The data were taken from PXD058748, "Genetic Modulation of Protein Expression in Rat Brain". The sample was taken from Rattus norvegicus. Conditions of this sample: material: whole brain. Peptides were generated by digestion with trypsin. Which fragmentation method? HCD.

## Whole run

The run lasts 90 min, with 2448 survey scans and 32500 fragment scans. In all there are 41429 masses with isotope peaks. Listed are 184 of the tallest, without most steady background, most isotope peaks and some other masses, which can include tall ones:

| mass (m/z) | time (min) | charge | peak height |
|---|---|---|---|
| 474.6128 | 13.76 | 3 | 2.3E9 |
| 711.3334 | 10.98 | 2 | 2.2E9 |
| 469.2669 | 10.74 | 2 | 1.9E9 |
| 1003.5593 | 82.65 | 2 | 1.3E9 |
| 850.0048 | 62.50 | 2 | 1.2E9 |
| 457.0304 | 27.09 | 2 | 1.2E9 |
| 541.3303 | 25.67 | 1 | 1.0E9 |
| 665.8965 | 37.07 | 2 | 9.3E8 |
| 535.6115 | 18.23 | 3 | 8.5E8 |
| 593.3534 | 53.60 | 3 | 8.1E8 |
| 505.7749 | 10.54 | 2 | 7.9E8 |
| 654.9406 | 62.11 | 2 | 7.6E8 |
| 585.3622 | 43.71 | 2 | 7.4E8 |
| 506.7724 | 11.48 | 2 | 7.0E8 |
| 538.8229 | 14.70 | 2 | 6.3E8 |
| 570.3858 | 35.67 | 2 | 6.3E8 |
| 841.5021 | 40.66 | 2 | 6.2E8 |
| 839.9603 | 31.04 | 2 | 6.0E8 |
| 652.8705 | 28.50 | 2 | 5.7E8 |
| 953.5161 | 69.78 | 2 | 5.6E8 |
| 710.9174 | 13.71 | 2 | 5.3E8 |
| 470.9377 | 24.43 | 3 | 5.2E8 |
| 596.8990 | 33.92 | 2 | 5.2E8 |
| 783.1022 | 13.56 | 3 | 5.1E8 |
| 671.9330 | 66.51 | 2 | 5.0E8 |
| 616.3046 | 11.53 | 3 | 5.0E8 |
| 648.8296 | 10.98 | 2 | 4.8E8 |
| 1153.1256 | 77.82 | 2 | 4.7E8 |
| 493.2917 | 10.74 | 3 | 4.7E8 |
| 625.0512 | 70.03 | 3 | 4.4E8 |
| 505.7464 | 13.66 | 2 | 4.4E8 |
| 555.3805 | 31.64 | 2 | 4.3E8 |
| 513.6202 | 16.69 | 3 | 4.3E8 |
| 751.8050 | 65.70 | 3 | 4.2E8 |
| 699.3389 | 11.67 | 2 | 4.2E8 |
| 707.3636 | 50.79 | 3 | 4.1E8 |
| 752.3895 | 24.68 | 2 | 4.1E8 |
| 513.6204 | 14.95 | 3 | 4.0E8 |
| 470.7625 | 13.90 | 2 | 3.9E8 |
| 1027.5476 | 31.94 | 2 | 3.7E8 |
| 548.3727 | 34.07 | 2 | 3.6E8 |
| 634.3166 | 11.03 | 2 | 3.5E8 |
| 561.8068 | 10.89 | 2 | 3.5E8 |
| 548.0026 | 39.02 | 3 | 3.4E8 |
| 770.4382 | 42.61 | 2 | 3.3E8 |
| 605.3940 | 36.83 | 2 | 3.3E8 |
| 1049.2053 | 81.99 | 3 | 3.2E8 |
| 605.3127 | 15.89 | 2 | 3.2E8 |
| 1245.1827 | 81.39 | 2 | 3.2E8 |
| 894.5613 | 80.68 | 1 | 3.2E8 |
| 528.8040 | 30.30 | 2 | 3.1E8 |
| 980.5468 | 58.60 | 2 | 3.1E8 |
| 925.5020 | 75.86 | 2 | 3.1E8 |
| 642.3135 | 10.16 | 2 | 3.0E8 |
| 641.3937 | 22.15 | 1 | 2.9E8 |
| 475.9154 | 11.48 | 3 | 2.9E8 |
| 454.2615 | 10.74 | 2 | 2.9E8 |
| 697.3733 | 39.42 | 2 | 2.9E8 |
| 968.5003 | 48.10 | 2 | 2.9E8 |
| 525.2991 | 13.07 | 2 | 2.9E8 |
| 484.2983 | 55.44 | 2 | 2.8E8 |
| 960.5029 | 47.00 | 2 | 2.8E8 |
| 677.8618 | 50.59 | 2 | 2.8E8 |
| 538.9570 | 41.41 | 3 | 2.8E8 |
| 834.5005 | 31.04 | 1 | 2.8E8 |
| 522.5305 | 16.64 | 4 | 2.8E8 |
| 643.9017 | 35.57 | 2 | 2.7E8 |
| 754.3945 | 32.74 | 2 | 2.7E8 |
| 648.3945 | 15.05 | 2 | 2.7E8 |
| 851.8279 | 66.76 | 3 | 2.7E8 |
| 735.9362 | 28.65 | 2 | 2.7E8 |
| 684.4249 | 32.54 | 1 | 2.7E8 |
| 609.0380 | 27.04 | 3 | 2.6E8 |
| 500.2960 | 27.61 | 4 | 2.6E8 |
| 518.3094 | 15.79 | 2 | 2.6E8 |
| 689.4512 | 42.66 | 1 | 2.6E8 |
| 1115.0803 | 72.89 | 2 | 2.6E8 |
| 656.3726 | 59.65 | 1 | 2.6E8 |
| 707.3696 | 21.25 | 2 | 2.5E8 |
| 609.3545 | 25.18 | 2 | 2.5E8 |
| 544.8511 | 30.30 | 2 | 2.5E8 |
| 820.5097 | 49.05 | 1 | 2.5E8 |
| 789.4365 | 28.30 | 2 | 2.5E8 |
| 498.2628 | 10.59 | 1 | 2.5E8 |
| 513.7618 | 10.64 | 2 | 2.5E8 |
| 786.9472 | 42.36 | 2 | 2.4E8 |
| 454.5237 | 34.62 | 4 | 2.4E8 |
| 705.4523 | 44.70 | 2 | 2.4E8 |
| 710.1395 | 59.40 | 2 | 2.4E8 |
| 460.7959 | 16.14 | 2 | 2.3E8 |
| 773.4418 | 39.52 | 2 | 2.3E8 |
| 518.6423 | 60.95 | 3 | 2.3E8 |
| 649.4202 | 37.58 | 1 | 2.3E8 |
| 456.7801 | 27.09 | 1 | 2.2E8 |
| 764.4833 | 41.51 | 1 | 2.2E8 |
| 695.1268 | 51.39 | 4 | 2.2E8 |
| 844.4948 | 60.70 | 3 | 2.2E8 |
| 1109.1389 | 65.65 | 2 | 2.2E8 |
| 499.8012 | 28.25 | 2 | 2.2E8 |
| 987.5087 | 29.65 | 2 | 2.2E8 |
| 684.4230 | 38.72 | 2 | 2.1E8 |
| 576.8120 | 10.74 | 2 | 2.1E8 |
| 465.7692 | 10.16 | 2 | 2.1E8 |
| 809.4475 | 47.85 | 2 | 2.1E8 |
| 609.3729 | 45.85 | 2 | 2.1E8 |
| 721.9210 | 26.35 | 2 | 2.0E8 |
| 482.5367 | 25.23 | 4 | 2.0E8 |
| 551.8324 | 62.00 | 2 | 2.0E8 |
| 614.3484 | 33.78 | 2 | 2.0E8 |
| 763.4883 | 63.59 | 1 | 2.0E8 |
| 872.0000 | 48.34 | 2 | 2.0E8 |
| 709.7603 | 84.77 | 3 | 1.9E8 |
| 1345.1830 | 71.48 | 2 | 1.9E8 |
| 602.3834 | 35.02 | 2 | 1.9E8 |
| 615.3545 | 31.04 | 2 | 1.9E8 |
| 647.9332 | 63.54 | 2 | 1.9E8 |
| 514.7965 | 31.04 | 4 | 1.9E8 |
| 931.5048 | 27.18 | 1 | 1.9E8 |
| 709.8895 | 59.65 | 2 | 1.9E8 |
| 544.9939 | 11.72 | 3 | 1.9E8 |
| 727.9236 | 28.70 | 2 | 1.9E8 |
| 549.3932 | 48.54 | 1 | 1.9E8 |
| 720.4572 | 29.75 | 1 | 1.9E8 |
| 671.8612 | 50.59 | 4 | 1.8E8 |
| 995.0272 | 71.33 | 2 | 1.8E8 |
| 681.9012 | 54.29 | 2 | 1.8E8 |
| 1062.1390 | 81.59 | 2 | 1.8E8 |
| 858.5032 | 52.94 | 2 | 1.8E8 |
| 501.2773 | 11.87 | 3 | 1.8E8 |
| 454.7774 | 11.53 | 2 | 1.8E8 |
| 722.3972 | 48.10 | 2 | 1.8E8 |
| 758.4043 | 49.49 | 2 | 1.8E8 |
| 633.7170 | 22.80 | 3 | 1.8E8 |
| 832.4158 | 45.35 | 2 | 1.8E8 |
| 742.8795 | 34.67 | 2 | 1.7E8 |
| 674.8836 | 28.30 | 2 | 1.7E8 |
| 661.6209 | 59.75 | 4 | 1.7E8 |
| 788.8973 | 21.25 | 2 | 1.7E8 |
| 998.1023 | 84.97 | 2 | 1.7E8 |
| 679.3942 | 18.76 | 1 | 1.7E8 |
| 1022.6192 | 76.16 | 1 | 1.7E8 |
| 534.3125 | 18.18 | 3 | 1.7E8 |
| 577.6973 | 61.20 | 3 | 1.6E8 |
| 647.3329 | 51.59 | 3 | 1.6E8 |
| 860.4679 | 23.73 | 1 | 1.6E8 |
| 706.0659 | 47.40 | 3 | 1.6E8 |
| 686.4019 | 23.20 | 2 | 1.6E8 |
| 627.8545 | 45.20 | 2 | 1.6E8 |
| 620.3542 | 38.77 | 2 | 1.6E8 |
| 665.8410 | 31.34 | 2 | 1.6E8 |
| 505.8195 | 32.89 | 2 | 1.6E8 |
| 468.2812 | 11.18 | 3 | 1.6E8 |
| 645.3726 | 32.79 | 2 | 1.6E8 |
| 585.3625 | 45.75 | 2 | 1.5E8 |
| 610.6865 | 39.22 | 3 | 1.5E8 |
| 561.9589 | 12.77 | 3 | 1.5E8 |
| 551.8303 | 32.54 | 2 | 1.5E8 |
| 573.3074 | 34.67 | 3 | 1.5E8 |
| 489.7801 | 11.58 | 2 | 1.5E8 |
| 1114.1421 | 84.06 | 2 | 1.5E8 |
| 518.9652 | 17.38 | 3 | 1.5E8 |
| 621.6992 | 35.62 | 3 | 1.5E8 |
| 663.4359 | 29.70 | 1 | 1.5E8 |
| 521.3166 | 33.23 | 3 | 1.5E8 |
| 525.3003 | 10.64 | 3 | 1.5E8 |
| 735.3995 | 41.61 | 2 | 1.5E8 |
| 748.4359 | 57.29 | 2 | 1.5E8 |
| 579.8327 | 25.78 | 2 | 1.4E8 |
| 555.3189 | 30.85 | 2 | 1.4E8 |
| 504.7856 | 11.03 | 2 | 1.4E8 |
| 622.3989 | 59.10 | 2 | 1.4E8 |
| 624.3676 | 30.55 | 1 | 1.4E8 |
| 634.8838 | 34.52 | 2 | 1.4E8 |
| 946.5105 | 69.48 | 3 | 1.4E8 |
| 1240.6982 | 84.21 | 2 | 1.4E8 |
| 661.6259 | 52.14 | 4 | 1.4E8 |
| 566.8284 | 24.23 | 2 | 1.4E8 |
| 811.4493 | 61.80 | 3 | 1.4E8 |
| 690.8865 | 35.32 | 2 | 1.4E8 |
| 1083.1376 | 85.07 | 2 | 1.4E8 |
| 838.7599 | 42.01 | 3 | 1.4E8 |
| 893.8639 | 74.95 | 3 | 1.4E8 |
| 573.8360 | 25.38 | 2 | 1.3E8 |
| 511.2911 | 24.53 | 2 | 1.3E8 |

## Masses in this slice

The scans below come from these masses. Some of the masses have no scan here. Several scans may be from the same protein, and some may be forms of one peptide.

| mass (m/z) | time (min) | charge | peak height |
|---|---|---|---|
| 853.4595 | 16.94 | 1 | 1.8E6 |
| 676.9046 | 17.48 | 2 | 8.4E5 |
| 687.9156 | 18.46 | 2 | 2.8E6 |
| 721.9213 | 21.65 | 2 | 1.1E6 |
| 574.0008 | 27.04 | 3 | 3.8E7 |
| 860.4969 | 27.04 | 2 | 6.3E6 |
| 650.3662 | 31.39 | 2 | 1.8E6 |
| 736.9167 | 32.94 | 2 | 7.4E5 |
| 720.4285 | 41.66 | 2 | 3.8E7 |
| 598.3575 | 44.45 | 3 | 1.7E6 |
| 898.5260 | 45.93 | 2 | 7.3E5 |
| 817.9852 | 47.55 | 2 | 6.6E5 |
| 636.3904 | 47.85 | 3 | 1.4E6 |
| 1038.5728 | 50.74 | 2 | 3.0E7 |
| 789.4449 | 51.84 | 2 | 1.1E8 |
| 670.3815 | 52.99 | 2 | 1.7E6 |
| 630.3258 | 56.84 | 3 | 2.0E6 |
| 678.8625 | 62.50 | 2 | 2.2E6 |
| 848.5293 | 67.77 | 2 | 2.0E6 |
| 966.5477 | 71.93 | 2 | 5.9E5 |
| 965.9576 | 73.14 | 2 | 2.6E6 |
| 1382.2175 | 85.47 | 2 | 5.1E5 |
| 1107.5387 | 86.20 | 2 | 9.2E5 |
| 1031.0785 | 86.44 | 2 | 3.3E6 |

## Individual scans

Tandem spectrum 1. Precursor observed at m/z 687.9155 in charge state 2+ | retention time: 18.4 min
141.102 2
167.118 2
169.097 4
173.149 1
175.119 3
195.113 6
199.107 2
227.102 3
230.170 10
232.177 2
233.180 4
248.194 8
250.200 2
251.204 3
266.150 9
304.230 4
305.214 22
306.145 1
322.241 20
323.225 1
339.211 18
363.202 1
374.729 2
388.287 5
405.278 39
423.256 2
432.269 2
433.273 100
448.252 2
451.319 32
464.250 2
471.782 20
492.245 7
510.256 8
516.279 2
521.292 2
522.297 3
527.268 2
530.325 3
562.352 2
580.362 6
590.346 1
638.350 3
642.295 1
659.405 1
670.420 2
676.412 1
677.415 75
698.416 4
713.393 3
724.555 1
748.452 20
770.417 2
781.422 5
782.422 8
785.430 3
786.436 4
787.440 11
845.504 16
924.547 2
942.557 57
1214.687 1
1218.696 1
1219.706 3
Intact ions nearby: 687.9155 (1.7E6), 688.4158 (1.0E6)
Match: [TMTpro]-QPPAPEK[TMTpro]
Conf.: confident, 99%
Next best: none close
From: Rho GTPase activating protein 32 (Arhgap32, A0ABK0LN08)
Peak labels: [(451.319, "y1"), (580.362, "y2"), (677.415, "y3"), (748.452, "y4"), (374.729, "y4++"), (845.504, "y5"), (423.256, "y5++"), (942.557, "y6"), (471.782, "y6++"), (433.273, "b1"), (530.325, "b2"), (698.416, "b4"), (562.352, "y2-H2O"), (659.405, "y3-H2O"), (924.547, "y6-H2O"), (405.278, "a1"), (670.420, "a4"), (141.102, "PA-CO internal"), (167.118, "PP-CO internal"), (169.097, "PA internal"), (195.113, "PP internal"), (199.107, "PE-CO internal"), (227.102, "PE internal"), (266.150, "PPA internal"), (363.202, "PPAP internal"), (492.245, "PPAPE internal"), (305.214, "tag ion")]

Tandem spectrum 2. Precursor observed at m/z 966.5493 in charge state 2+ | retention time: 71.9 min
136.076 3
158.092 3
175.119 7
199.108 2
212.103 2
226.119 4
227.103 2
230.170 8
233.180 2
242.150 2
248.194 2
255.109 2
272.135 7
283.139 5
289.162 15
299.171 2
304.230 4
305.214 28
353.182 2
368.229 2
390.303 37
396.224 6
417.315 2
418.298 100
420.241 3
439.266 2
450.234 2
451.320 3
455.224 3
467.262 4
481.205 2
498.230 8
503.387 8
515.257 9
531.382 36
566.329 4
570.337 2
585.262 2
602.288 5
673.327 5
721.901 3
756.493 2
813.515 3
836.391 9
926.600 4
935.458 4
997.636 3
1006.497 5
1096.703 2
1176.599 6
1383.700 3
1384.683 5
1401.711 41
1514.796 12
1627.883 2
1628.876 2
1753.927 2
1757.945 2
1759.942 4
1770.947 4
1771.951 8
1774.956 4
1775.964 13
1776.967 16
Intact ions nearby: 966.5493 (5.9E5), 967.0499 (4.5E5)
Match: [TMTpro]-LLPQGLAVYASPENR
Conf.: confident, 99%
Next best: none close
From: Large ribosomal subunit protein bL9m (Mrpl9, Q641X9)
Peak labels: [(175.119, "y1"), (289.162, "y2"), (515.257, "y4"), (602.288, "y5"), (673.327, "y6"), (836.391, "y7"), (935.458, "y8"), (1006.497, "y9"), (1176.599, "y11"), (1401.711, "y13"), (1514.796, "y14"), (418.298, "b1"), (531.382, "b2"), (756.493, "b4"), (813.515, "b5"), (926.600, "b6"), (997.636, "b7"), (1096.703, "b8"), (158.092, "y1-NH3"), (272.135, "y2-NH3"), (498.230, "y4-NH3"), (585.262, "y5-NH3"), (1383.700, "y13-H2O"), (1384.683, "y13-NH3"), (390.303, "a1"), (503.387, "a2"), (199.108, "PE-CO internal"), (226.119, "PQ internal"), (227.103, "PE internal"), (242.150, "GLA internal"), (283.139, "PQG internal"), (299.171, "QGL internal"), (396.224, "LPQG internal"), (467.262, "PQGLA internal"), (566.329, "PQGLAV internal"), (136.076, "imm(Y)"), (305.214, "tag ion")]

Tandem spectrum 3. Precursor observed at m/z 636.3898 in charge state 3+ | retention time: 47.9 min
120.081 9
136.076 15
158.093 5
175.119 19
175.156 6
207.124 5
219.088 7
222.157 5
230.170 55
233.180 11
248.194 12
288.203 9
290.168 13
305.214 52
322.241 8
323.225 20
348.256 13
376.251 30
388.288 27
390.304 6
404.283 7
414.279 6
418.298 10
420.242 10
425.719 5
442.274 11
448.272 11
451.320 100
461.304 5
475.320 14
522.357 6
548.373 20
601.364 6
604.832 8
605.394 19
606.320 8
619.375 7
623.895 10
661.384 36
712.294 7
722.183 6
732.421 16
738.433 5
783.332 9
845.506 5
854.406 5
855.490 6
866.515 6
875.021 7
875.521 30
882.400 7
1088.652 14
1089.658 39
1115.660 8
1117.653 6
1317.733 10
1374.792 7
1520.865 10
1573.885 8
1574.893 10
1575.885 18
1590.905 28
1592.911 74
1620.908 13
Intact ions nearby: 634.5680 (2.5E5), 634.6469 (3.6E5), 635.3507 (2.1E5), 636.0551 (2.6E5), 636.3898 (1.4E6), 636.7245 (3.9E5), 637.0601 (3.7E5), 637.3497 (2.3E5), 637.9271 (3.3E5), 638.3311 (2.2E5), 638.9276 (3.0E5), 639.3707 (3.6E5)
Match: [TMTpro]-AVADAIRTSLGPK[TMTpro]
Conf.: confident, 99%
Next best: none close
From: T-complex protein 1 subunit delta (Cct4, Q7TPB1)
Peak labels: [(451.320, "y1"), (548.373, "y2"), (605.394, "y3"), (623.895, "y9++"), (376.251, "b1"), (475.320, "b2"), (661.384, "b4"), (732.421, "b5"), (845.506, "b6"), (348.256, "a1"), (305.214, "tag ion")]

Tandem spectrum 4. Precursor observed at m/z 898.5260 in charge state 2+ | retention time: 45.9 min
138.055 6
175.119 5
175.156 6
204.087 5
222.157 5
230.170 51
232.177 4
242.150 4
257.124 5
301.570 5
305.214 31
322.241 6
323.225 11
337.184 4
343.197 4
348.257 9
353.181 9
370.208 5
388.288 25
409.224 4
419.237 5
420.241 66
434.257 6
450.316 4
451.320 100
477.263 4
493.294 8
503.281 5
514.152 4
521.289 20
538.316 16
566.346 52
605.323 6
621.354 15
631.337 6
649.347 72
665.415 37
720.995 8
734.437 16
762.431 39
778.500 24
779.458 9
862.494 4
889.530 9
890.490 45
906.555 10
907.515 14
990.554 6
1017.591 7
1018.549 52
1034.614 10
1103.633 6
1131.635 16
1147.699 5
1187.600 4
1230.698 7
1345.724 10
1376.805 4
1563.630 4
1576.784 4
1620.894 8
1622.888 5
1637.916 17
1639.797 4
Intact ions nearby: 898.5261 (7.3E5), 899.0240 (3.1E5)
Match: [TMTpro]-DTQLQQIVDK[TMTpro]
Conf.: confident, 99%
Next best: none close
From: Calcineurin subunit B type 1 (Ppp3r1, P63100)
Peak labels: [(451.320, "y1"), (566.346, "y2"), (665.415, "y3"), (778.500, "y4"), (906.555, "y5"), (1034.614, "y6"), (1147.699, "y7"), (1376.805, "y9"), (420.241, "b1"), (521.289, "b2"), (649.347, "b3"), (762.431, "b4"), (890.490, "b5"), (1018.549, "b6"), (1131.635, "b7"), (1230.698, "b8"), (1345.724, "b9"), (1017.591, "y6-NH3"), (503.281, "b2-H2O"), (631.337, "b3-H2O"), (493.294, "a2"), (621.354, "a3"), (734.437, "a4"), (862.494, "a5"), (990.554, "a6"), (1103.633, "a7"), (242.150, "QL internal"), (257.124, "QQ internal"), (343.197, "TQL internal"), (370.208, "QLQ internal"), (305.214, "tag ion")]

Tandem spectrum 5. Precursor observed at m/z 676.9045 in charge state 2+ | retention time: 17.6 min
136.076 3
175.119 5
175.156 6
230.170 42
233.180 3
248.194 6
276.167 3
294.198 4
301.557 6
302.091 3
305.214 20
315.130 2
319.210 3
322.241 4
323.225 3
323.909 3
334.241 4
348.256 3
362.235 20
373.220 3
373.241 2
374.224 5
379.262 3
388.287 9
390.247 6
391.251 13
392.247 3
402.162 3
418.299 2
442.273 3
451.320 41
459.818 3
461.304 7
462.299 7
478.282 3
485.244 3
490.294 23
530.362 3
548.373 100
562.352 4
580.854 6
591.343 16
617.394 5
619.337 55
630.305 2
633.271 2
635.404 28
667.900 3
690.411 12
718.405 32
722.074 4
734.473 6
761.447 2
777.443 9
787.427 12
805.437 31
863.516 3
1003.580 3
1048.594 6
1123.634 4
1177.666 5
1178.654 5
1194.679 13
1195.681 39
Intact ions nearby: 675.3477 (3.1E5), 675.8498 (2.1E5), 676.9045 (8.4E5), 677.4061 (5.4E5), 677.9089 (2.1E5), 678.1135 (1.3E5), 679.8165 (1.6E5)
Match: [TMTpro]-GQEVSPK[TMTpro]
Conf.: confident, 99%
Next best: none close
From: Ubiquitin carboxyl-terminal hydrolase isozyme L1 (Uchl1, Q00981)
Peak labels: [(451.320, "y1"), (548.373, "y2"), (635.404, "y3"), (734.473, "y4"), (863.516, "y5"), (362.235, "b1"), (490.294, "b2"), (619.337, "b3"), (718.405, "b4"), (805.437, "b5"), (530.362, "y2-H2O"), (617.394, "y3-H2O"), (787.427, "b5-H2O"), (334.241, "a1"), (462.299, "a2"), (591.343, "a3"), (690.411, "a4"), (777.443, "a5"), (667.900, "precursor-H2O++"), (305.214, "tag ion")]

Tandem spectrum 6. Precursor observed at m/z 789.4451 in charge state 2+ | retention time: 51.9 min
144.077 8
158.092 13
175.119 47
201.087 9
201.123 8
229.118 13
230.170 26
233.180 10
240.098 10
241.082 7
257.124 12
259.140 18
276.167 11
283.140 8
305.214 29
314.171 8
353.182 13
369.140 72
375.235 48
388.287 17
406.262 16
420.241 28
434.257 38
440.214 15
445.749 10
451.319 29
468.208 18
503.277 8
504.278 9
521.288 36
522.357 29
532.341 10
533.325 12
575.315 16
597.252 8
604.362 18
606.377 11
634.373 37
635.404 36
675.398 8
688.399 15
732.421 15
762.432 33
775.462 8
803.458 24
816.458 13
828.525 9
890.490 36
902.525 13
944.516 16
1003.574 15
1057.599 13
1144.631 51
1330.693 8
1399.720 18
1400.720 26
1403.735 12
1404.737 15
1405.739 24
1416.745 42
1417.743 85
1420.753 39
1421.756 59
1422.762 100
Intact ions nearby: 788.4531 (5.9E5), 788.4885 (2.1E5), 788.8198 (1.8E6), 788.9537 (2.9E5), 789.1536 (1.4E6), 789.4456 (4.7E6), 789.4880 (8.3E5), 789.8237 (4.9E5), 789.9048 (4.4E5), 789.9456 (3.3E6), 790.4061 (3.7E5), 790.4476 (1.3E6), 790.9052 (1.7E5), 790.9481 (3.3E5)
Match: [TMTpro]-ESLQQLAEVTR
Conf.: confident, 99%
Next best: none close
From: Glucosidase 2 subunit beta (Prkcsh, F7EM53)
Peak labels: [(175.119, "y1"), (276.167, "y2"), (375.235, "y3"), (504.278, "y4"), (575.315, "y5"), (688.399, "y6"), (816.458, "y7"), (944.516, "y8"), (1057.599, "y9"), (1144.631, "y10"), (434.257, "b1"), (521.288, "b2"), (634.373, "b3"), (762.432, "b4"), (890.490, "b5"), (1003.574, "b6"), (158.092, "y1-NH3"), (259.140, "y2-NH3"), (503.277, "b2-H2O"), (406.262, "a1"), (606.377, "a3"), (314.171, "LAE internal"), (305.214, "tag ion")]

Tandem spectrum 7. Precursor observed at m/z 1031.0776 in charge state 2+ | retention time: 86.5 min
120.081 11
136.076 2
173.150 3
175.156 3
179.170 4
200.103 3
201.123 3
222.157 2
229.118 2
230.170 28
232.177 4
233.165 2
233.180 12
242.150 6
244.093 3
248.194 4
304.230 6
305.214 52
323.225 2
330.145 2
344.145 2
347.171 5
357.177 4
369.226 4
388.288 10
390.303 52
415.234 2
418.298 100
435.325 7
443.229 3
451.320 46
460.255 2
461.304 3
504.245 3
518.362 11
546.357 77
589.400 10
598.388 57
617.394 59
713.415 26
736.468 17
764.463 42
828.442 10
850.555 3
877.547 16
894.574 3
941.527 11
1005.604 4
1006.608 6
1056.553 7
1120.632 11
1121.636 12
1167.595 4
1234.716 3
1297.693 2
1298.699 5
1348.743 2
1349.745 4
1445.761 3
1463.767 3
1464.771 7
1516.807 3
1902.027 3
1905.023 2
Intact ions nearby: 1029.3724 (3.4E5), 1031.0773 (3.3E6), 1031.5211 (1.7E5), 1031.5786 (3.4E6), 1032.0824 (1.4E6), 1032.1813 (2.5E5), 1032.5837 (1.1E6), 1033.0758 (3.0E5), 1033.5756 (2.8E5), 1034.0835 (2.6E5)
Match: [TMTpro]-LQAFLQDLDDFK[TMTpro]
Conf.: confident, 99%
Next best: none close
From: Spectrin beta chain (LOC314251, A6HCB4)
Peak labels: [(451.320, "y1"), (598.388, "y2"), (713.415, "y3"), (828.442, "y4"), (941.527, "y5"), (1056.553, "y6"), (1297.693, "y8"), (418.298, "b1"), (546.357, "b2"), (617.394, "b3"), (764.463, "b4"), (877.547, "b5"), (1005.604, "b6"), (1120.632, "b7"), (1348.743, "b9"), (1463.767, "b10"), (1167.595, "y7-NH3"), (1445.761, "b10-H2O"), (390.303, "a1"), (518.362, "a2"), (589.400, "a3"), (736.468, "a4"), (200.103, "QA internal"), (201.123, "DL-CO internal"), (229.118, "DL internal"), (242.150, "LQ internal"), (244.093, "QD internal"), (344.145, "DLD internal"), (347.171, "QAF internal"), (357.177, "LQD internal"), (460.255, "QAFL internal"), (504.245, "FLQD internal"), (120.081, "imm(F)"), (305.214, "tag ion"), (1121.636, "b7 isotope")]

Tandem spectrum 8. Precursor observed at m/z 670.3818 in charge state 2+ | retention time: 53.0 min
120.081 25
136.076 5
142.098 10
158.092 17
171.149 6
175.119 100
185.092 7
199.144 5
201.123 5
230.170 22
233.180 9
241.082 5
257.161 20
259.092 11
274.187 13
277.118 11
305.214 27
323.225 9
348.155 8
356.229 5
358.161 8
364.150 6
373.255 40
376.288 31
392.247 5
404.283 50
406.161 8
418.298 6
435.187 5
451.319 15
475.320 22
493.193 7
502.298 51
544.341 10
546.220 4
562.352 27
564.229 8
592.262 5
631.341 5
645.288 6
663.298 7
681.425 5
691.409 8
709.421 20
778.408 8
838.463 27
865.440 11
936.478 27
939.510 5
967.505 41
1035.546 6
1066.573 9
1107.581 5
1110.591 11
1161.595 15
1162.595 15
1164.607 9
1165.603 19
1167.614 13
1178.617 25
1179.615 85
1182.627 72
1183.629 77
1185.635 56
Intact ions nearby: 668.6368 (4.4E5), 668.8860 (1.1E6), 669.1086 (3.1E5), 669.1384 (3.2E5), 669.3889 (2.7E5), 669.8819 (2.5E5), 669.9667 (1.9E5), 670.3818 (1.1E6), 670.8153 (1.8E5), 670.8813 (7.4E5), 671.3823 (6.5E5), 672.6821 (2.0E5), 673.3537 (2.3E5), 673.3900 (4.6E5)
Match: [TMTpro]-VASFEEVVR
Conf.: confident, 99%
Next best: none close
From: D-amino-acid oxidase (Dao, O35078)
Peak labels: [(175.119, "y1"), (274.187, "y2"), (373.255, "y3"), (502.298, "y4"), (631.341, "y5"), (778.408, "y6"), (865.440, "y7"), (936.478, "y8"), (404.283, "b1"), (475.320, "b2"), (562.352, "b3"), (709.421, "b4"), (838.463, "b5"), (967.505, "b6"), (1066.573, "b7"), (158.092, "y1-NH3"), (257.161, "y2-NH3"), (356.229, "y3-NH3"), (544.341, "b3-H2O"), (691.409, "b4-H2O"), (376.288, "a1"), (681.425, "a4"), (939.510, "a6"), (171.149, "VV-CO internal"), (199.144, "VV internal"), (241.082, "EE-H2O internal"), (259.092, "EE internal"), (277.118, "FE internal"), (358.161, "EEV internal"), (364.150, "SFE internal"), (406.161, "FEE internal"), (435.187, "ASFE internal"), (493.193, "SFEE internal"), (120.081, "imm(F)"), (305.214, "tag ion")]

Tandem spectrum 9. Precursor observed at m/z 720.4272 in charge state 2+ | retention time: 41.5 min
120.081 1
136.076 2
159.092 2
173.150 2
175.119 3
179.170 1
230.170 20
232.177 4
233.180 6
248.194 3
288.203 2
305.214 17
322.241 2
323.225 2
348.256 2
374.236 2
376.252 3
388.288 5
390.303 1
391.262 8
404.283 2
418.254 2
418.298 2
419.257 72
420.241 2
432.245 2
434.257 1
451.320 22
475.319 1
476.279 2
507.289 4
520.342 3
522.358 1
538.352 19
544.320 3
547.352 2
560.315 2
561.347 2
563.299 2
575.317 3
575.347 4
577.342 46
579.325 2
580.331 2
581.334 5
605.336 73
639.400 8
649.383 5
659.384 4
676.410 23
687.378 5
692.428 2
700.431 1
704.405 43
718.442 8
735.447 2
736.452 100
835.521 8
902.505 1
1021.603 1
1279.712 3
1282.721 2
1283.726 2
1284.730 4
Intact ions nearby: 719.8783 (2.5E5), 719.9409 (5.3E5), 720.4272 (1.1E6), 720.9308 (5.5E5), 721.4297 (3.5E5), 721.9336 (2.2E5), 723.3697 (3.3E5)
Match: [TMTpro]-NWVPTSK[TMTpro]
Conf.: confident, 99%
Next best: none close
From: Homer protein homolog 1 (Homer1, Q9Z214)
Peak labels: [(451.320, "y1"), (538.352, "y2"), (639.400, "y3"), (736.452, "y4"), (835.521, "y5"), (1021.603, "y6"), (419.257, "b1"), (605.336, "b2"), (704.405, "b3"), (902.505, "b5"), (520.342, "y2-H2O"), (718.442, "y4-H2O"), (687.378, "b3-NH3"), (391.262, "a1"), (577.342, "a2"), (676.410, "a3"), (159.092, "imm(W)"), (305.214, "tag ion")]

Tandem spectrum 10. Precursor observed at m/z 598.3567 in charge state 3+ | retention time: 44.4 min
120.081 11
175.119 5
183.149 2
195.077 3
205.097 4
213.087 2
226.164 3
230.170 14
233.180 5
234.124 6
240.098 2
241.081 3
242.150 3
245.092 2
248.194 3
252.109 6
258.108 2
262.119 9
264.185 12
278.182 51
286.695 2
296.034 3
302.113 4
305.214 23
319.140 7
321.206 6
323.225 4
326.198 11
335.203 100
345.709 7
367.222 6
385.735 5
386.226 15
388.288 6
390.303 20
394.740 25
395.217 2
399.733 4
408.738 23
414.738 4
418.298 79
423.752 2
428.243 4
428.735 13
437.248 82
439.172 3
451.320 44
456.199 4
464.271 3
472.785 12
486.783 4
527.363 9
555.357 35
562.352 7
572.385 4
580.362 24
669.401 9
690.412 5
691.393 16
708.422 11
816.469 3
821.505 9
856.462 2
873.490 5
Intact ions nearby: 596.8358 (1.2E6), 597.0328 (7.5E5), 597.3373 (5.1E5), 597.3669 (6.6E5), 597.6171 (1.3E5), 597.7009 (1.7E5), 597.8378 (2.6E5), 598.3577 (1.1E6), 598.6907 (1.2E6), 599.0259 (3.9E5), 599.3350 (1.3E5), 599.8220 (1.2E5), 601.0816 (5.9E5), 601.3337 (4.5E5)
Match: [TMTpro]-IHNFGVIQEK[TMTpro]
Conf.: confident, 99%
Next best: none close
From: Very long-chain specific acyl-CoA dehydrogenase, mitochondrial (Acadvl, P45953)
Peak labels: [(451.320, "y1"), (226.164, "y1++"), (580.362, "y2"), (708.422, "y3"), (821.505, "y4"), (418.298, "b1"), (555.357, "b2"), (278.182, "b2++"), (669.401, "b3"), (335.203, "b3++"), (816.469, "b4"), (408.738, "b4++"), (873.490, "b5"), (437.248, "b5++"), (486.783, "b6++"), (562.352, "y2-H2O"), (690.412, "y3-H2O"), (691.393, "y3-NH3"), (345.709, "y3-H2O++"), (326.198, "b3-H2O++"), (399.733, "b4-H2O++"), (856.462, "b5-NH3"), (428.243, "b5-H2O++"), (428.735, "b5-NH3++"), (390.303, "a1"), (527.363, "a2"), (205.097, "FG internal"), (234.124, "NF-CO internal"), (240.098, "QE-H2O internal"), (242.150, "IQ internal"), (252.109, "HN internal"), (258.108, "QE internal"), (262.119, "NF internal"), (319.140, "NFG internal"), (456.199, "HNFG internal"), (120.081, "imm(F)"), (305.214, "tag ion")]

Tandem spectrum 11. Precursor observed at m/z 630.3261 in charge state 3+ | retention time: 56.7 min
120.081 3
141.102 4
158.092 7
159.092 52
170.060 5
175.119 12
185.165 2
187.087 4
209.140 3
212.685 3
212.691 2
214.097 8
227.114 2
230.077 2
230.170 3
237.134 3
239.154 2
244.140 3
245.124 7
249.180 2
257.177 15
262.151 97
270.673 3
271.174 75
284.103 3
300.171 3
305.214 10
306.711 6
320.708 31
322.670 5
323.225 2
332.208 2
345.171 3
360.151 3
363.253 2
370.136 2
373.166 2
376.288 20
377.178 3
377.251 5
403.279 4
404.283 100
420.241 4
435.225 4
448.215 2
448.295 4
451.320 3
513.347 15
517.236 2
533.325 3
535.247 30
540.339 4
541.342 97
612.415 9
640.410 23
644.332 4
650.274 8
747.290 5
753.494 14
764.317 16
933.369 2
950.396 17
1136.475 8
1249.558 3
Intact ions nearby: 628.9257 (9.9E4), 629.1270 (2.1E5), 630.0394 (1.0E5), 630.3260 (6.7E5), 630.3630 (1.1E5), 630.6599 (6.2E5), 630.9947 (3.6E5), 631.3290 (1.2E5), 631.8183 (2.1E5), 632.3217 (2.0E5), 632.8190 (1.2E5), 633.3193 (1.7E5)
Match: [TMTpro]-VHVLWWNDSADSR
Conf.: confident, 99%
Next best: none close
From: Nipsnap homolog 3A (C. elegans) (Nipsnap3b, A0A8I6G695)
Peak labels: [(175.119, "y1"), (262.151, "y2"), (377.178, "y3"), (448.215, "y4"), (535.247, "y5"), (650.274, "y6"), (764.317, "y7"), (950.396, "y8"), (1136.475, "y9"), (1249.558, "y10"), (404.283, "b1"), (541.342, "b2"), (271.174, "b2++"), (640.410, "b3"), (320.708, "b3++"), (753.494, "b4"), (377.251, "b4++"), (158.092, "y1-NH3"), (244.140, "y2-H2O"), (245.124, "y2-NH3"), (360.151, "y3-NH3"), (517.236, "y5-H2O"), (747.290, "y7-NH3"), (933.369, "y8-NH3"), (376.288, "a1"), (513.347, "a2"), (612.415, "a3"), (209.140, "HV-CO internal"), (230.077, "ND internal"), (237.134, "HV internal"), (300.171, "LW internal"), (345.171, "WW-CO internal"), (373.166, "WW internal"), (159.092, "imm(W)"), (305.214, "tag ion")]

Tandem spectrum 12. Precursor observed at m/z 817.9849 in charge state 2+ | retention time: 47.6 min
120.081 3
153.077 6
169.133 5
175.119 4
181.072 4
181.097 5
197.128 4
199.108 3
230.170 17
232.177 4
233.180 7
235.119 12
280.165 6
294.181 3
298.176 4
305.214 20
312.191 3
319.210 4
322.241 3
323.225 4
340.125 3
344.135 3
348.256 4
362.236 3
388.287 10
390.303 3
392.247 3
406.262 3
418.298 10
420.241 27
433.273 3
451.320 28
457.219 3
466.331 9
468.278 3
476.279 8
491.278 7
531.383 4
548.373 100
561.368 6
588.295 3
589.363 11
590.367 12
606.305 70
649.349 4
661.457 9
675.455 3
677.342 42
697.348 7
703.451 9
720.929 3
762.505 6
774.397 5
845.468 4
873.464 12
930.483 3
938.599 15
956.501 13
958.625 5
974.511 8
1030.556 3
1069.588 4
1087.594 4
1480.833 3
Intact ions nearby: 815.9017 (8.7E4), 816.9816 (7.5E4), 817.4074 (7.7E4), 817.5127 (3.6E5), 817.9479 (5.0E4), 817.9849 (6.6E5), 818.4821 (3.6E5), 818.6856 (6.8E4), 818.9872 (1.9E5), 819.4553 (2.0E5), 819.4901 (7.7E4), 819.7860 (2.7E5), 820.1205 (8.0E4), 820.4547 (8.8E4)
Match: [TMTpro]-DADAPVTLPK[TMTpro]
Conf.: confident, 99%
Next best: none close
From: Amyloid beta precursor like protein 1 (Aplp1, A0A8I6AD03)
Peak labels: [(451.320, "y1"), (548.373, "y2"), (661.457, "y3"), (762.505, "y4"), (958.625, "y6"), (420.241, "b1"), (491.278, "b2"), (606.305, "b3"), (677.342, "b4"), (774.397, "b5"), (873.464, "b6"), (974.511, "b7"), (1087.594, "b8"), (588.295, "b3-H2O"), (956.501, "b7-H2O"), (1069.588, "b8-H2O"), (392.247, "a1"), (649.349, "a4"), (845.468, "a6"), (169.133, "PV-CO internal"), (197.128, "PV internal"), (280.165, "PVT-H2O internal"), (294.181, "TLP-H2O internal"), (298.176, "PVT internal"), (312.191, "TLP internal"), (305.214, "tag ion")]

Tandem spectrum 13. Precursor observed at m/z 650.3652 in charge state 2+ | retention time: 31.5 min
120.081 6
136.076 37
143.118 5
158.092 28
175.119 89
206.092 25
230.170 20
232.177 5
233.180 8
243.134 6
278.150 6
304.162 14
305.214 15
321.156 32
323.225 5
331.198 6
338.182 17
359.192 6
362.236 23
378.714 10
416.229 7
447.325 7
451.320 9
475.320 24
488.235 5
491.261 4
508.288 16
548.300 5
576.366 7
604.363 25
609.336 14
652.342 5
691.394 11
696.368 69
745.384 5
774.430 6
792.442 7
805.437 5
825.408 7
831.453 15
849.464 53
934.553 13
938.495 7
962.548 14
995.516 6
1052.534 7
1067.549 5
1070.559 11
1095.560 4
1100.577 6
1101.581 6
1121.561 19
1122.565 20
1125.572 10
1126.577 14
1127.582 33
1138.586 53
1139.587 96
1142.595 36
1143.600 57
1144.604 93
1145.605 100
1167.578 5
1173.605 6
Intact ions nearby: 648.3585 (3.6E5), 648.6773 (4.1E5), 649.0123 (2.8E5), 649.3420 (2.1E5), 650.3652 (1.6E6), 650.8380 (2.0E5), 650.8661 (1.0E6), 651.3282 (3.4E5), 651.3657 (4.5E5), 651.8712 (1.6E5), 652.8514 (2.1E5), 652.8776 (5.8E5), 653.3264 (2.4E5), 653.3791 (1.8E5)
Match: [TMTpro]-GLESTGIYR
Conf.: confident, 99%
Next best: none close
From: Rho GTPase activating protein 23 (Arhgap23, F1M2D4)
Peak labels: [(175.119, "y1"), (338.182, "y2"), (508.288, "y4"), (609.336, "y5"), (696.368, "y6"), (825.408, "y7"), (938.495, "y8"), (362.236, "b1"), (475.320, "b2"), (604.363, "b3"), (691.394, "b4"), (792.442, "b5"), (849.464, "b6"), (962.548, "b7"), (158.092, "y1-NH3"), (321.156, "y2-NH3"), (491.261, "y4-NH3"), (774.430, "b5-H2O"), (831.453, "b6-H2O"), (447.325, "a2"), (576.366, "a3"), (934.553, "a7"), (359.192, "STGI internal"), (136.076, "imm(Y)"), (305.214, "tag ion")]

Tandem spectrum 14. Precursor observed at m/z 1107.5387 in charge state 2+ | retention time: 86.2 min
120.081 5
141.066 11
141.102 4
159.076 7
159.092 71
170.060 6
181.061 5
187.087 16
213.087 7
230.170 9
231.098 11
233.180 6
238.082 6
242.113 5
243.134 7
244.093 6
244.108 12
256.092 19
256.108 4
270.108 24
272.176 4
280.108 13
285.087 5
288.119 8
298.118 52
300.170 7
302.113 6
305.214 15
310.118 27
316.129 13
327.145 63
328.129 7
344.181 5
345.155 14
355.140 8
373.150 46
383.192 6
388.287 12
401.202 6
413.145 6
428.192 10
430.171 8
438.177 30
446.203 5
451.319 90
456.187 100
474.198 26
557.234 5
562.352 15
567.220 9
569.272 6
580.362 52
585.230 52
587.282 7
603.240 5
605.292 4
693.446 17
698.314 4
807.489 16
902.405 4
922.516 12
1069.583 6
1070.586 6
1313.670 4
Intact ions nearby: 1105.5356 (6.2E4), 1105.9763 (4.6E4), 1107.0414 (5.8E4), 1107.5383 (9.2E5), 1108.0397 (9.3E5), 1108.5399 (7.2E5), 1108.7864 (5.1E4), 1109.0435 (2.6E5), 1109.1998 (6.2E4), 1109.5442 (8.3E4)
Match: [Acetyl]-SWGTELWDQFDNLEK[TMTpro]
Conf.: confident, 99%
Next best: none close
From: Formin-binding protein 1 (Fnbp1, Q8R511)
Peak labels: [(451.319, "y1"), (580.362, "y2"), (693.446, "y3"), (807.489, "y4"), (922.516, "y5"), (1069.583, "y6"), (316.129, "b2"), (373.150, "b3"), (474.198, "b4"), (603.240, "b5"), (902.405, "b7"), (562.352, "y2-H2O"), (298.118, "b2-H2O"), (355.140, "b3-H2O"), (456.187, "b4-H2O"), (585.230, "b5-H2O"), (698.314, "b6-H2O"), (345.155, "a3"), (446.203, "a4"), (141.066, "GT-H2O internal"), (159.076, "GT internal"), (213.087, "TE-H2O internal"), (231.098, "TE internal"), (243.134, "EL internal"), (244.093, "DQ internal"), (244.108, "WG internal"), (270.108, "GTE-H2O internal"), (272.176, "LW-CO internal"), (288.119, "GTE internal"), (300.170, "LW internal"), (302.113, "WD internal"), (344.181, "TEL internal"), (401.202, "GTEL internal"), (430.171, "WDQ internal"), (120.081, "imm(F)"), (159.092, "imm(W)"), (305.214, "tag ion"), (1070.586, "y6 isotope")]

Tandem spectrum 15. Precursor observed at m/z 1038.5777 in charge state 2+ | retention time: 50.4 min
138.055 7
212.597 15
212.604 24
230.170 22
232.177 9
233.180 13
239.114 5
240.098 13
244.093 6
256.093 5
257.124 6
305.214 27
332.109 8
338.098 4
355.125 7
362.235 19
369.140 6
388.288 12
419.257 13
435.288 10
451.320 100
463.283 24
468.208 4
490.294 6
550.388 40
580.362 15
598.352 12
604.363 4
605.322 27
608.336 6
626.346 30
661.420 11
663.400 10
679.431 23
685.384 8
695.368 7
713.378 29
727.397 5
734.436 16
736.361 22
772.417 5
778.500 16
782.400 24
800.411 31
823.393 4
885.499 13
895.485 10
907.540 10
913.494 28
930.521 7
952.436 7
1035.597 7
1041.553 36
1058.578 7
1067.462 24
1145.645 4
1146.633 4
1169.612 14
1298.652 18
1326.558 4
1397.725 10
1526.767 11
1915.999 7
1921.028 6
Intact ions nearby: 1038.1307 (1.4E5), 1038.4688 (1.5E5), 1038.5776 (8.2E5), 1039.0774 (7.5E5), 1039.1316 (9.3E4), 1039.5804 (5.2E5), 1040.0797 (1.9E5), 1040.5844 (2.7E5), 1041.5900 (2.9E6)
Match: [TMTpro]-GTYSSLQQEVEVK[TMTpro]
Conf.: confident, 99%
Next best: none close
From: Kinesin-like protein KIF3C (Kif3c, O55165)
Peak labels: [(451.320, "y1"), (550.388, "y2"), (679.431, "y3"), (778.500, "y4"), (907.540, "y5"), (1035.597, "y6"), (362.235, "b1"), (463.283, "b2"), (626.346, "b3"), (713.378, "b4"), (800.411, "b5"), (913.494, "b6"), (1041.553, "b7"), (1169.612, "b8"), (1298.652, "b9"), (1397.725, "b10"), (1526.767, "b11"), (661.420, "y3-H2O"), (1145.645, "y7-H2O"), (1146.633, "y7-NH3"), (608.336, "b3-H2O"), (695.368, "b4-H2O"), (782.400, "b5-H2O"), (895.485, "b6-H2O"), (435.288, "a2"), (598.352, "a3"), (685.384, "a4"), (772.417, "a5"), (885.499, "a6"), (257.124, "QQ internal"), (305.214, "tag ion")]

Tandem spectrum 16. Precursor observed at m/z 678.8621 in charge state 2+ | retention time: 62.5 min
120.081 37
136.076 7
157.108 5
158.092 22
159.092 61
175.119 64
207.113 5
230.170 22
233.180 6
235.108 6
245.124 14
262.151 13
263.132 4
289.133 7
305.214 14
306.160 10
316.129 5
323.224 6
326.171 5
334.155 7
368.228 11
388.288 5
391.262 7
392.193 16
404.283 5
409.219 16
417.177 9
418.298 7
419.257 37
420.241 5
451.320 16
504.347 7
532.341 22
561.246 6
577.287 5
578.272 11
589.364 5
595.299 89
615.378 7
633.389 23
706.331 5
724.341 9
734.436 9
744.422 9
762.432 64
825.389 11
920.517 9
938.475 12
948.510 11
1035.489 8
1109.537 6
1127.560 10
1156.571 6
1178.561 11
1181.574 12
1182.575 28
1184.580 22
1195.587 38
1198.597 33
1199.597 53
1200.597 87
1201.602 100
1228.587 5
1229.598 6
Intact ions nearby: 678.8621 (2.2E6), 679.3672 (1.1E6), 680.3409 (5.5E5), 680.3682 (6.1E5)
Match: [TMTpro]-NLTEWFSR
Conf.: confident, 99%
Next best: none close
From: NLR family member X1 (Nlrx1, Q5FVQ8)
Peak labels: [(175.119, "y1"), (262.151, "y2"), (409.219, "y3"), (595.299, "y4"), (724.341, "y5"), (825.389, "y6"), (938.475, "y7"), (419.257, "b1"), (532.341, "b2"), (633.389, "b3"), (762.432, "b4"), (948.510, "b5"), (157.108, "y1-H2O"), (158.092, "y1-NH3"), (245.124, "y2-NH3"), (392.193, "y3-NH3"), (577.287, "y4-H2O"), (578.272, "y4-NH3"), (706.331, "y5-H2O"), (615.378, "b3-H2O"), (744.422, "b4-H2O"), (391.262, "a1"), (504.347, "a2"), (734.436, "a4"), (920.517, "a5"), (207.113, "FS-CO internal"), (235.108, "FS internal"), (306.160, "WF-CO internal"), (316.129, "EW internal"), (334.155, "WF internal"), (417.177, "TEW internal"), (120.081, "imm(F)"), (159.092, "imm(W)"), (305.214, "tag ion")]

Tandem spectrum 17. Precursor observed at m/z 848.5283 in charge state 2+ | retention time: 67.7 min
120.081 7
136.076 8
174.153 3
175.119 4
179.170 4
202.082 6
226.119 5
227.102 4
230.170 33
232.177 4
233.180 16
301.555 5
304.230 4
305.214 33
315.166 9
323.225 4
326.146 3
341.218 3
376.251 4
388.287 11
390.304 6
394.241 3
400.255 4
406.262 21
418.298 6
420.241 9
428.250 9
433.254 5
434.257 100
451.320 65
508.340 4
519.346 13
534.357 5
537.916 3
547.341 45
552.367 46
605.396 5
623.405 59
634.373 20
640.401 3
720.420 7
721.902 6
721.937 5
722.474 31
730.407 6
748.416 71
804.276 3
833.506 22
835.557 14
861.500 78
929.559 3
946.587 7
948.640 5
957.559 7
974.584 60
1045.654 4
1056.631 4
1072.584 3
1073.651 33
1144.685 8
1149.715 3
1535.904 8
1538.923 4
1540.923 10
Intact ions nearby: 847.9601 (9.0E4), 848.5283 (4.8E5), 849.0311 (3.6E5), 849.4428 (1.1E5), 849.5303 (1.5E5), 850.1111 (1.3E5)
Match: [TMTpro]-EISNLLVATK[TMTpro]
Conf.: confident, 99%
Next best: none close
From: Tyrosine-protein kinase (Jak1, A6JRN2)
Peak labels: [(451.320, "y1"), (552.367, "y2"), (623.405, "y3"), (722.474, "y4"), (835.557, "y5"), (948.640, "y6"), (1149.715, "y8"), (434.257, "b1"), (547.341, "b2"), (634.373, "b3"), (748.416, "b4"), (861.500, "b5"), (974.584, "b6"), (1073.651, "b7"), (1144.685, "b8"), (534.357, "y2-H2O"), (605.396, "y3-H2O"), (1045.654, "y7-NH3"), (730.407, "b4-H2O"), (957.559, "b6-NH3"), (1056.631, "b7-NH3"), (406.262, "a1"), (519.346, "a2"), (720.420, "a4"), (833.506, "a5"), (946.587, "a6"), (202.082, "SN internal"), (315.166, "ISN internal"), (341.218, "NLL internal"), (428.250, "ISNL internal"), (305.214, "tag ion")]

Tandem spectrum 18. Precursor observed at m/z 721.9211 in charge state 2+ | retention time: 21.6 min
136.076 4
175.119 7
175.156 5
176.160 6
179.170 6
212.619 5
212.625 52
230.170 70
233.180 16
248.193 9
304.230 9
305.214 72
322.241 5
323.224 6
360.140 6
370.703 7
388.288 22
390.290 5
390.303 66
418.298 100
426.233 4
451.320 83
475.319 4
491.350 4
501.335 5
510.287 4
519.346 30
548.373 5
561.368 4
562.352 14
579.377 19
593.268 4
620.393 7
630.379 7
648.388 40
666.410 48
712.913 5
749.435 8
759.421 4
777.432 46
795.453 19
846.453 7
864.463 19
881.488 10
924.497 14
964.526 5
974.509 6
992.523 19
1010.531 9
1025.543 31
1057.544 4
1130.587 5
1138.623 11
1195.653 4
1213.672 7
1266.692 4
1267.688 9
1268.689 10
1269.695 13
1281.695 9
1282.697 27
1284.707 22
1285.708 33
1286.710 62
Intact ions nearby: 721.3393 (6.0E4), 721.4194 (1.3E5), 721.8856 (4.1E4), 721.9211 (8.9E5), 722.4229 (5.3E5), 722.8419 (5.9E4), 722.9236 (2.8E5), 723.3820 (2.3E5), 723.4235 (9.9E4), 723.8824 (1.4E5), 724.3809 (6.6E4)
Match: [TMTpro]-LTEESQK[TMTpro]
Conf.: confident, 99%
Next best: none close
From: Nicotinate phosphoribosyltransferase (Naprt, Q6XQN1)
Peak labels: [(451.320, "y1"), (579.377, "y2"), (666.410, "y3"), (795.453, "y4"), (924.497, "y5"), (1025.543, "y6"), (418.298, "b1"), (519.346, "b2"), (648.388, "b3"), (777.432, "b4"), (864.463, "b5"), (992.523, "b6"), (561.368, "y2-H2O"), (562.352, "y2-NH3"), (501.335, "b2-H2O"), (630.379, "b3-H2O"), (759.421, "b4-H2O"), (846.453, "b5-H2O"), (974.509, "b6-H2O"), (390.303, "a1"), (491.350, "a2"), (620.393, "a3"), (749.435, "a4"), (964.526, "a6"), (712.913, "precursor-H2O++"), (360.140, "TEE internal"), (305.214, "tag ion")]

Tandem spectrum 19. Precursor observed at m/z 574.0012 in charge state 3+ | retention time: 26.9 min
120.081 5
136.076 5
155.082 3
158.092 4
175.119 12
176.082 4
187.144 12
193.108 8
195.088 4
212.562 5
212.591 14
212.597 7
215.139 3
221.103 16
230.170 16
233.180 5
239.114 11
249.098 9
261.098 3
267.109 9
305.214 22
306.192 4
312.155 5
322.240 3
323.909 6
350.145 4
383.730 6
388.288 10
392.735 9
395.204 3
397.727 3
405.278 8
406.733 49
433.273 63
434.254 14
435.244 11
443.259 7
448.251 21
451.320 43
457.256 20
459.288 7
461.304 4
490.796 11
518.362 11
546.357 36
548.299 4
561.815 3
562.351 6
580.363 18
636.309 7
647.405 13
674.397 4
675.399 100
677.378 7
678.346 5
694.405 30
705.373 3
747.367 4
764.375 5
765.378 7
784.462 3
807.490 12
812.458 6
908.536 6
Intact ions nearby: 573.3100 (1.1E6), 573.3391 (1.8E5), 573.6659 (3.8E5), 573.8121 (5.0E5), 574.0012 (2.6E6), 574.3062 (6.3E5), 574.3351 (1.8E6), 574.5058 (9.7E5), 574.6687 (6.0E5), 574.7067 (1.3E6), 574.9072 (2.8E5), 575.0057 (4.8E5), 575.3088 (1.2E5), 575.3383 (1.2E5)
Match: [TMTpro]-QIEHTLNEK[TMTpro]
Conf.: confident, 99%
Next best: none close
From: cAMP-dependent protein kinase catalytic subunit alpha (Prkaca, P27791) (or a close relative)
Peak labels: [(451.320, "y1"), (580.363, "y2"), (694.405, "y3"), (807.490, "y4"), (908.536, "y5"), (433.273, "b1"), (546.357, "b2"), (675.399, "b3"), (812.458, "b4"), (406.733, "b4++"), (457.256, "b5++"), (562.351, "y2-H2O"), (677.378, "y3-NH3"), (397.727, "b4-H2O++"), (448.251, "b5-H2O++"), (561.815, "b7-H2O++"), (405.278, "a1"), (518.362, "a2"), (647.405, "a3"), (784.462, "a4"), (187.144, "TL-CO internal"), (215.139, "TL internal"), (221.103, "HT-H2O internal"), (239.114, "HT internal"), (249.098, "EH-H2O internal"), (267.109, "EH internal"), (305.214, "tag ion")]

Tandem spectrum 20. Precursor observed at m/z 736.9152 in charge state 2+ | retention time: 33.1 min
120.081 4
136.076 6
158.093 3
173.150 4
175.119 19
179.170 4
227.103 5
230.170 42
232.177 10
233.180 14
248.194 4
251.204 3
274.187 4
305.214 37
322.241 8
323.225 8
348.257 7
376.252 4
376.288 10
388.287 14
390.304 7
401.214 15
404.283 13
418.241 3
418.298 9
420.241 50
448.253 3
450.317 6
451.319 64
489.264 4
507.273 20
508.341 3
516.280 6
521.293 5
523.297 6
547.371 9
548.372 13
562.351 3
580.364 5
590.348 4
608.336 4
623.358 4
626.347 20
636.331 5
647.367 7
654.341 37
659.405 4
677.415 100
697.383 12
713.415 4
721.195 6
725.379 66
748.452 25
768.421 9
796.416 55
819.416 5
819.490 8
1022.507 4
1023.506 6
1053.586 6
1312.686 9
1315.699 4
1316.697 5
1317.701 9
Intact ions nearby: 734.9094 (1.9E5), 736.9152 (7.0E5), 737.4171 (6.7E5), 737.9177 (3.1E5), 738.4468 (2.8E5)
Match: [TMTpro]-DSFAAPEK[TMTpro]
Conf.: confident, 99%
Next best: none close
From: BTB/POZ domain-containing protein 9 (Btbd9, Q5PQR3)
Peak labels: [(451.319, "y1"), (580.364, "y2"), (677.415, "y3"), (748.452, "y4"), (819.490, "y5"), (1053.586, "y7"), (420.241, "b1"), (507.273, "b2"), (654.341, "b3"), (725.379, "b4"), (796.416, "b5"), (1022.507, "b7"), (562.351, "y2-H2O"), (659.405, "y3-H2O"), (489.264, "b2-H2O"), (636.331, "b3-H2O"), (626.347, "a3"), (697.383, "a4"), (768.421, "a5"), (227.103, "PE internal"), (120.081, "imm(F)"), (305.214, "tag ion")]

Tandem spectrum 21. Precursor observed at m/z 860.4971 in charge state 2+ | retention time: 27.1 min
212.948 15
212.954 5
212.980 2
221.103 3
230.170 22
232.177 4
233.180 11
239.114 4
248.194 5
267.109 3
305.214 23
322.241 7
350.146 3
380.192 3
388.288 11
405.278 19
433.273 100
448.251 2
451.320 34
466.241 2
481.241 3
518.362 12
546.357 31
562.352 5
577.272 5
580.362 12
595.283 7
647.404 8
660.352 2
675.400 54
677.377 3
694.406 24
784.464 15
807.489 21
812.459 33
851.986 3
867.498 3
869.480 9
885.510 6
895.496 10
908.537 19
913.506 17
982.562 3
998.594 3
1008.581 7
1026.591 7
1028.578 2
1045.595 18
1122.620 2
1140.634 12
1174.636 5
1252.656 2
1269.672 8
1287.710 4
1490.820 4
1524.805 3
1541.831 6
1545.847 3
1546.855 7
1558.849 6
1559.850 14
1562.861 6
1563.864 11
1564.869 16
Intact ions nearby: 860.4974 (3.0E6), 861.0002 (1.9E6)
The same neutral mass as scan 19, at another charge and at about the same time. Shared peaks include that scan's b2, b3, b4, y1, y2, y3, y4 and y5.
Match: [TMTpro]-QIEHTLNEK[TMTpro]
Conf.: confident, 99%
Next best: none close
From: cAMP-dependent protein kinase catalytic subunit alpha (Prkaca, P27791) (or a close relative)
Peak labels: [(451.320, "y1"), (580.362, "y2"), (694.406, "y3"), (807.489, "y4"), (908.537, "y5"), (1045.595, "y6"), (1174.636, "y7"), (433.273, "b1"), (546.357, "b2"), (675.400, "b3"), (812.459, "b4"), (913.506, "b5"), (1026.591, "b6"), (1140.634, "b7"), (1269.672, "b8"), (562.352, "y2-H2O"), (677.377, "y3-NH3"), (1028.578, "y6-NH3"), (895.496, "b5-H2O"), (448.251, "b5-H2O++"), (1008.581, "b6-H2O"), (1122.620, "b7-H2O"), (1252.656, "b8-NH3"), (405.278, "a1"), (518.362, "a2"), (647.404, "a3"), (784.464, "a4"), (885.510, "a5"), (998.594, "a6"), (851.986, "precursor-NH3++"), (221.103, "HT-H2O internal"), (239.114, "HT internal"), (267.109, "EH internal"), (380.192, "IEH internal"), (466.241, "HTLN internal"), (481.241, "IEHT internal"), (305.214, "tag ion")]

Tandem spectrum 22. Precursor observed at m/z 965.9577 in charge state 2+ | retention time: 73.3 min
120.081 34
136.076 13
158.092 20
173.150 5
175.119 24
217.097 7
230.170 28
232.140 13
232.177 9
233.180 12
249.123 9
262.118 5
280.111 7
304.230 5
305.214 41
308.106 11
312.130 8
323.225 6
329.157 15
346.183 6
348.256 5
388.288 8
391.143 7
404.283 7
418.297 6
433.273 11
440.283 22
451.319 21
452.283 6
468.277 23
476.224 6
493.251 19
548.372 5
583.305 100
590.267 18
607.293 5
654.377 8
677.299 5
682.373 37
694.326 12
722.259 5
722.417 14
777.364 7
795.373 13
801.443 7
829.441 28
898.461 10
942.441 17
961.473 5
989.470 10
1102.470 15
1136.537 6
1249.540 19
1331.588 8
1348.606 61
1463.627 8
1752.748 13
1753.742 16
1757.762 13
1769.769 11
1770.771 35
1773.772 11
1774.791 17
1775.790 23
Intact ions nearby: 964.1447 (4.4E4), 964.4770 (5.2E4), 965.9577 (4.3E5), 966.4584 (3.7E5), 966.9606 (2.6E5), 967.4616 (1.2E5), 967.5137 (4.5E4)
Match: [TMTpro]-YDVFC[Carbamidomethyl]FTSNFNGR
Conf.: confident, 99%
Next best: none close
From: Hyaluronan and proteoglycan link protein 1 (Hapln1, P03994)
Peak labels: [(175.119, "y1"), (232.140, "y2"), (346.183, "y3"), (493.251, "y4"), (607.293, "y5"), (694.326, "y6"), (795.373, "y7"), (942.441, "y8"), (1102.470, "y9"), (1249.540, "y10"), (1348.606, "y11"), (1463.627, "y12"), (468.277, "b1"), (583.305, "b2"), (682.373, "b3"), (829.441, "b4"), (989.470, "b5"), (1136.537, "b6"), (158.092, "y1-NH3"), (329.157, "y3-NH3"), (476.224, "y4-NH3"), (590.267, "y5-NH3"), (677.299, "y6-NH3"), (777.364, "y7-H2O"), (1331.588, "y11-NH3"), (440.283, "a1"), (654.377, "a3"), (801.443, "a4"), (961.473, "a5"), (249.123, "FT internal"), (262.118, "NF internal"), (280.111, "FC[Carbamidomethyl]-CO internal"), (308.106, "FC[Carbamidomethyl] internal"), (120.081, "imm(F)"), (136.076, "imm(Y)"), (305.214, "tag ion")]

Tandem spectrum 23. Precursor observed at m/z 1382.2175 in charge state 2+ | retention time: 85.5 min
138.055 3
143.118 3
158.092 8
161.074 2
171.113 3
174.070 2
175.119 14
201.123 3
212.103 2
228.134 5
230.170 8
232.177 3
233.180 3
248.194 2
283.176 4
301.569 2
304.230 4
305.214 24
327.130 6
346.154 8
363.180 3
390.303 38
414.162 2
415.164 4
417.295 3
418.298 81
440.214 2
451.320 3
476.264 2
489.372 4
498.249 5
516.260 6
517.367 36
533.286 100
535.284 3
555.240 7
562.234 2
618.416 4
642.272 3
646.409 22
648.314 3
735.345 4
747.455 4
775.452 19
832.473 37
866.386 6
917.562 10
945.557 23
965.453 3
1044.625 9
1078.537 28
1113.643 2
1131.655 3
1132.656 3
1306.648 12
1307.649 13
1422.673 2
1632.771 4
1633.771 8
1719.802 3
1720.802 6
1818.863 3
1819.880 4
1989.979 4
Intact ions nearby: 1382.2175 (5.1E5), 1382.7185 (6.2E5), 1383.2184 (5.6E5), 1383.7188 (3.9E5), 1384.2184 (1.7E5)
Match: [TMTpro]-LVEEGIVSPNDLDLVMSDGLGMR
Conf.: confident, 99%
Next best: none close
From: Lambda-crystallin homolog (Cryl1, Q811X6)
Peak labels: [(175.119, "y1"), (363.180, "y3"), (476.264, "y4"), (533.286, "y5"), (648.314, "y6"), (735.345, "y7"), (866.386, "y8"), (965.453, "y9"), (1078.537, "y10"), (1306.648, "y12"), (1632.771, "y15"), (1719.802, "y16"), (1818.863, "y17"), (418.298, "b1"), (517.367, "b2"), (646.409, "b3"), (775.452, "b4"), (832.473, "b5"), (945.557, "b6"), (1044.625, "b7"), (1131.655, "b8"), (158.092, "y1-NH3"), (346.154, "y3-NH3"), (516.260, "y5-NH3"), (1113.643, "b8-H2O"), (390.303, "a1"), (489.372, "a2"), (618.416, "a3"), (747.455, "a4"), (917.562, "a6"), (143.118, "GI-CO internal"), (171.113, "GI internal"), (212.103, "PN internal"), (228.134, "GLG internal"), (327.130, "PND internal"), (414.162, "SPND internal"), (440.214, "PNDL internal"), (555.240, "PNDLD internal"), (305.214, "tag ion"), (1132.656, "b8 isotope"), (1307.649, "y12 isotope"), (1633.771, "y15 isotope"), (1720.802, "y16 isotope"), (1819.880, "y17 isotope")]

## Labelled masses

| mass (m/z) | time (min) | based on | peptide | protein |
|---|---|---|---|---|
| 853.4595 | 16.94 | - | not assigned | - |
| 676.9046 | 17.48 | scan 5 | [TMTpro]-GQEVSPK[TMTpro] | Uchl1 |
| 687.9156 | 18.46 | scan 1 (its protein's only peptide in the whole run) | [TMTpro]-QPPAPEK[TMTpro] | Arhgap32 (rests on one peptide) |
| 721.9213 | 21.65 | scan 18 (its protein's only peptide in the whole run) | [TMTpro]-LTEESQK[TMTpro] | Naprt (rests on one peptide) |
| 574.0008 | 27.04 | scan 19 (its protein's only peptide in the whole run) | [TMTpro]-QIEHTLNEK[TMTpro] | Prkaca (or a close relative) (rests on one peptide) |
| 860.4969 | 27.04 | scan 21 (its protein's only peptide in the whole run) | [TMTpro]-QIEHTLNEK[TMTpro] | Prkaca (or a close relative) (rests on one peptide) |
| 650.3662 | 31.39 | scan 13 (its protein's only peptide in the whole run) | [TMTpro]-GLESTGIYR | Arhgap23 (rests on one peptide) |
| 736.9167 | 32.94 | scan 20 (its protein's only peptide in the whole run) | [TMTpro]-DSFAAPEK[TMTpro] | Btbd9 (rests on one peptide) |
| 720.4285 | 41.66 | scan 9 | [TMTpro]-NWVPTSK[TMTpro] | Homer1 |
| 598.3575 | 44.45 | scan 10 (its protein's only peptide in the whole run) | [TMTpro]-IHNFGVIQEK[TMTpro] | Acadvl (rests on one peptide) |
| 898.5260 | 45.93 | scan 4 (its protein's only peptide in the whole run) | [TMTpro]-DTQLQQIVDK[TMTpro] | Ppp3r1 (rests on one peptide) |
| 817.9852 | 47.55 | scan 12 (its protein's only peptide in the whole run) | [TMTpro]-DADAPVTLPK[TMTpro] | Aplp1 (rests on one peptide) |
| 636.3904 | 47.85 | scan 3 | [TMTpro]-AVADAIRTSLGPK[TMTpro] | Cct4 |
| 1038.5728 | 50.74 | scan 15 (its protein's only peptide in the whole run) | [TMTpro]-GTYSSLQQEVEVK[TMTpro] | Kif3c (rests on one peptide) |
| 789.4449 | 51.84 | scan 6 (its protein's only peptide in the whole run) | [TMTpro]-ESLQQLAEVTR | Prkcsh (rests on one peptide) |
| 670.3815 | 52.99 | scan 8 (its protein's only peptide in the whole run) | [TMTpro]-VASFEEVVR | Dao (rests on one peptide) |
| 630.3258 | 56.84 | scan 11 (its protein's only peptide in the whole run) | [TMTpro]-VHVLWWNDSADSR | Nipsnap3b (rests on one peptide) |
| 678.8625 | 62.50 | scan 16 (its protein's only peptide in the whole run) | [TMTpro]-NLTEWFSR | Nlrx1 (rests on one peptide) |
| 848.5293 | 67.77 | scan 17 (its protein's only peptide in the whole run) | [TMTpro]-EISNLLVATK[TMTpro] | Jak1 (rests on one peptide) |
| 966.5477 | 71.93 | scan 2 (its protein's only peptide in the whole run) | [TMTpro]-LLPQGLAVYASPENR | Mrpl9 (rests on one peptide) |
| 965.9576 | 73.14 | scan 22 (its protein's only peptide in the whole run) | [TMTpro]-YDVFC[Carbamidomethyl]FTSNFNGR | Hapln1 (rests on one peptide) |
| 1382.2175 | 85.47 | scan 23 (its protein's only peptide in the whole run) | [TMTpro]-LVEEGIVSPNDLDLVMSDGLGMR | Cryl1 (rests on one peptide) |
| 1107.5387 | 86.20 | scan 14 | [Acetyl]-SWGTELWDQFDNLEK[TMTpro] | Fnbp1 |
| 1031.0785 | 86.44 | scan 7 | [TMTpro]-LQAFLQDLDDFK[TMTpro] | Spectrin beta chain (A6HCB4) |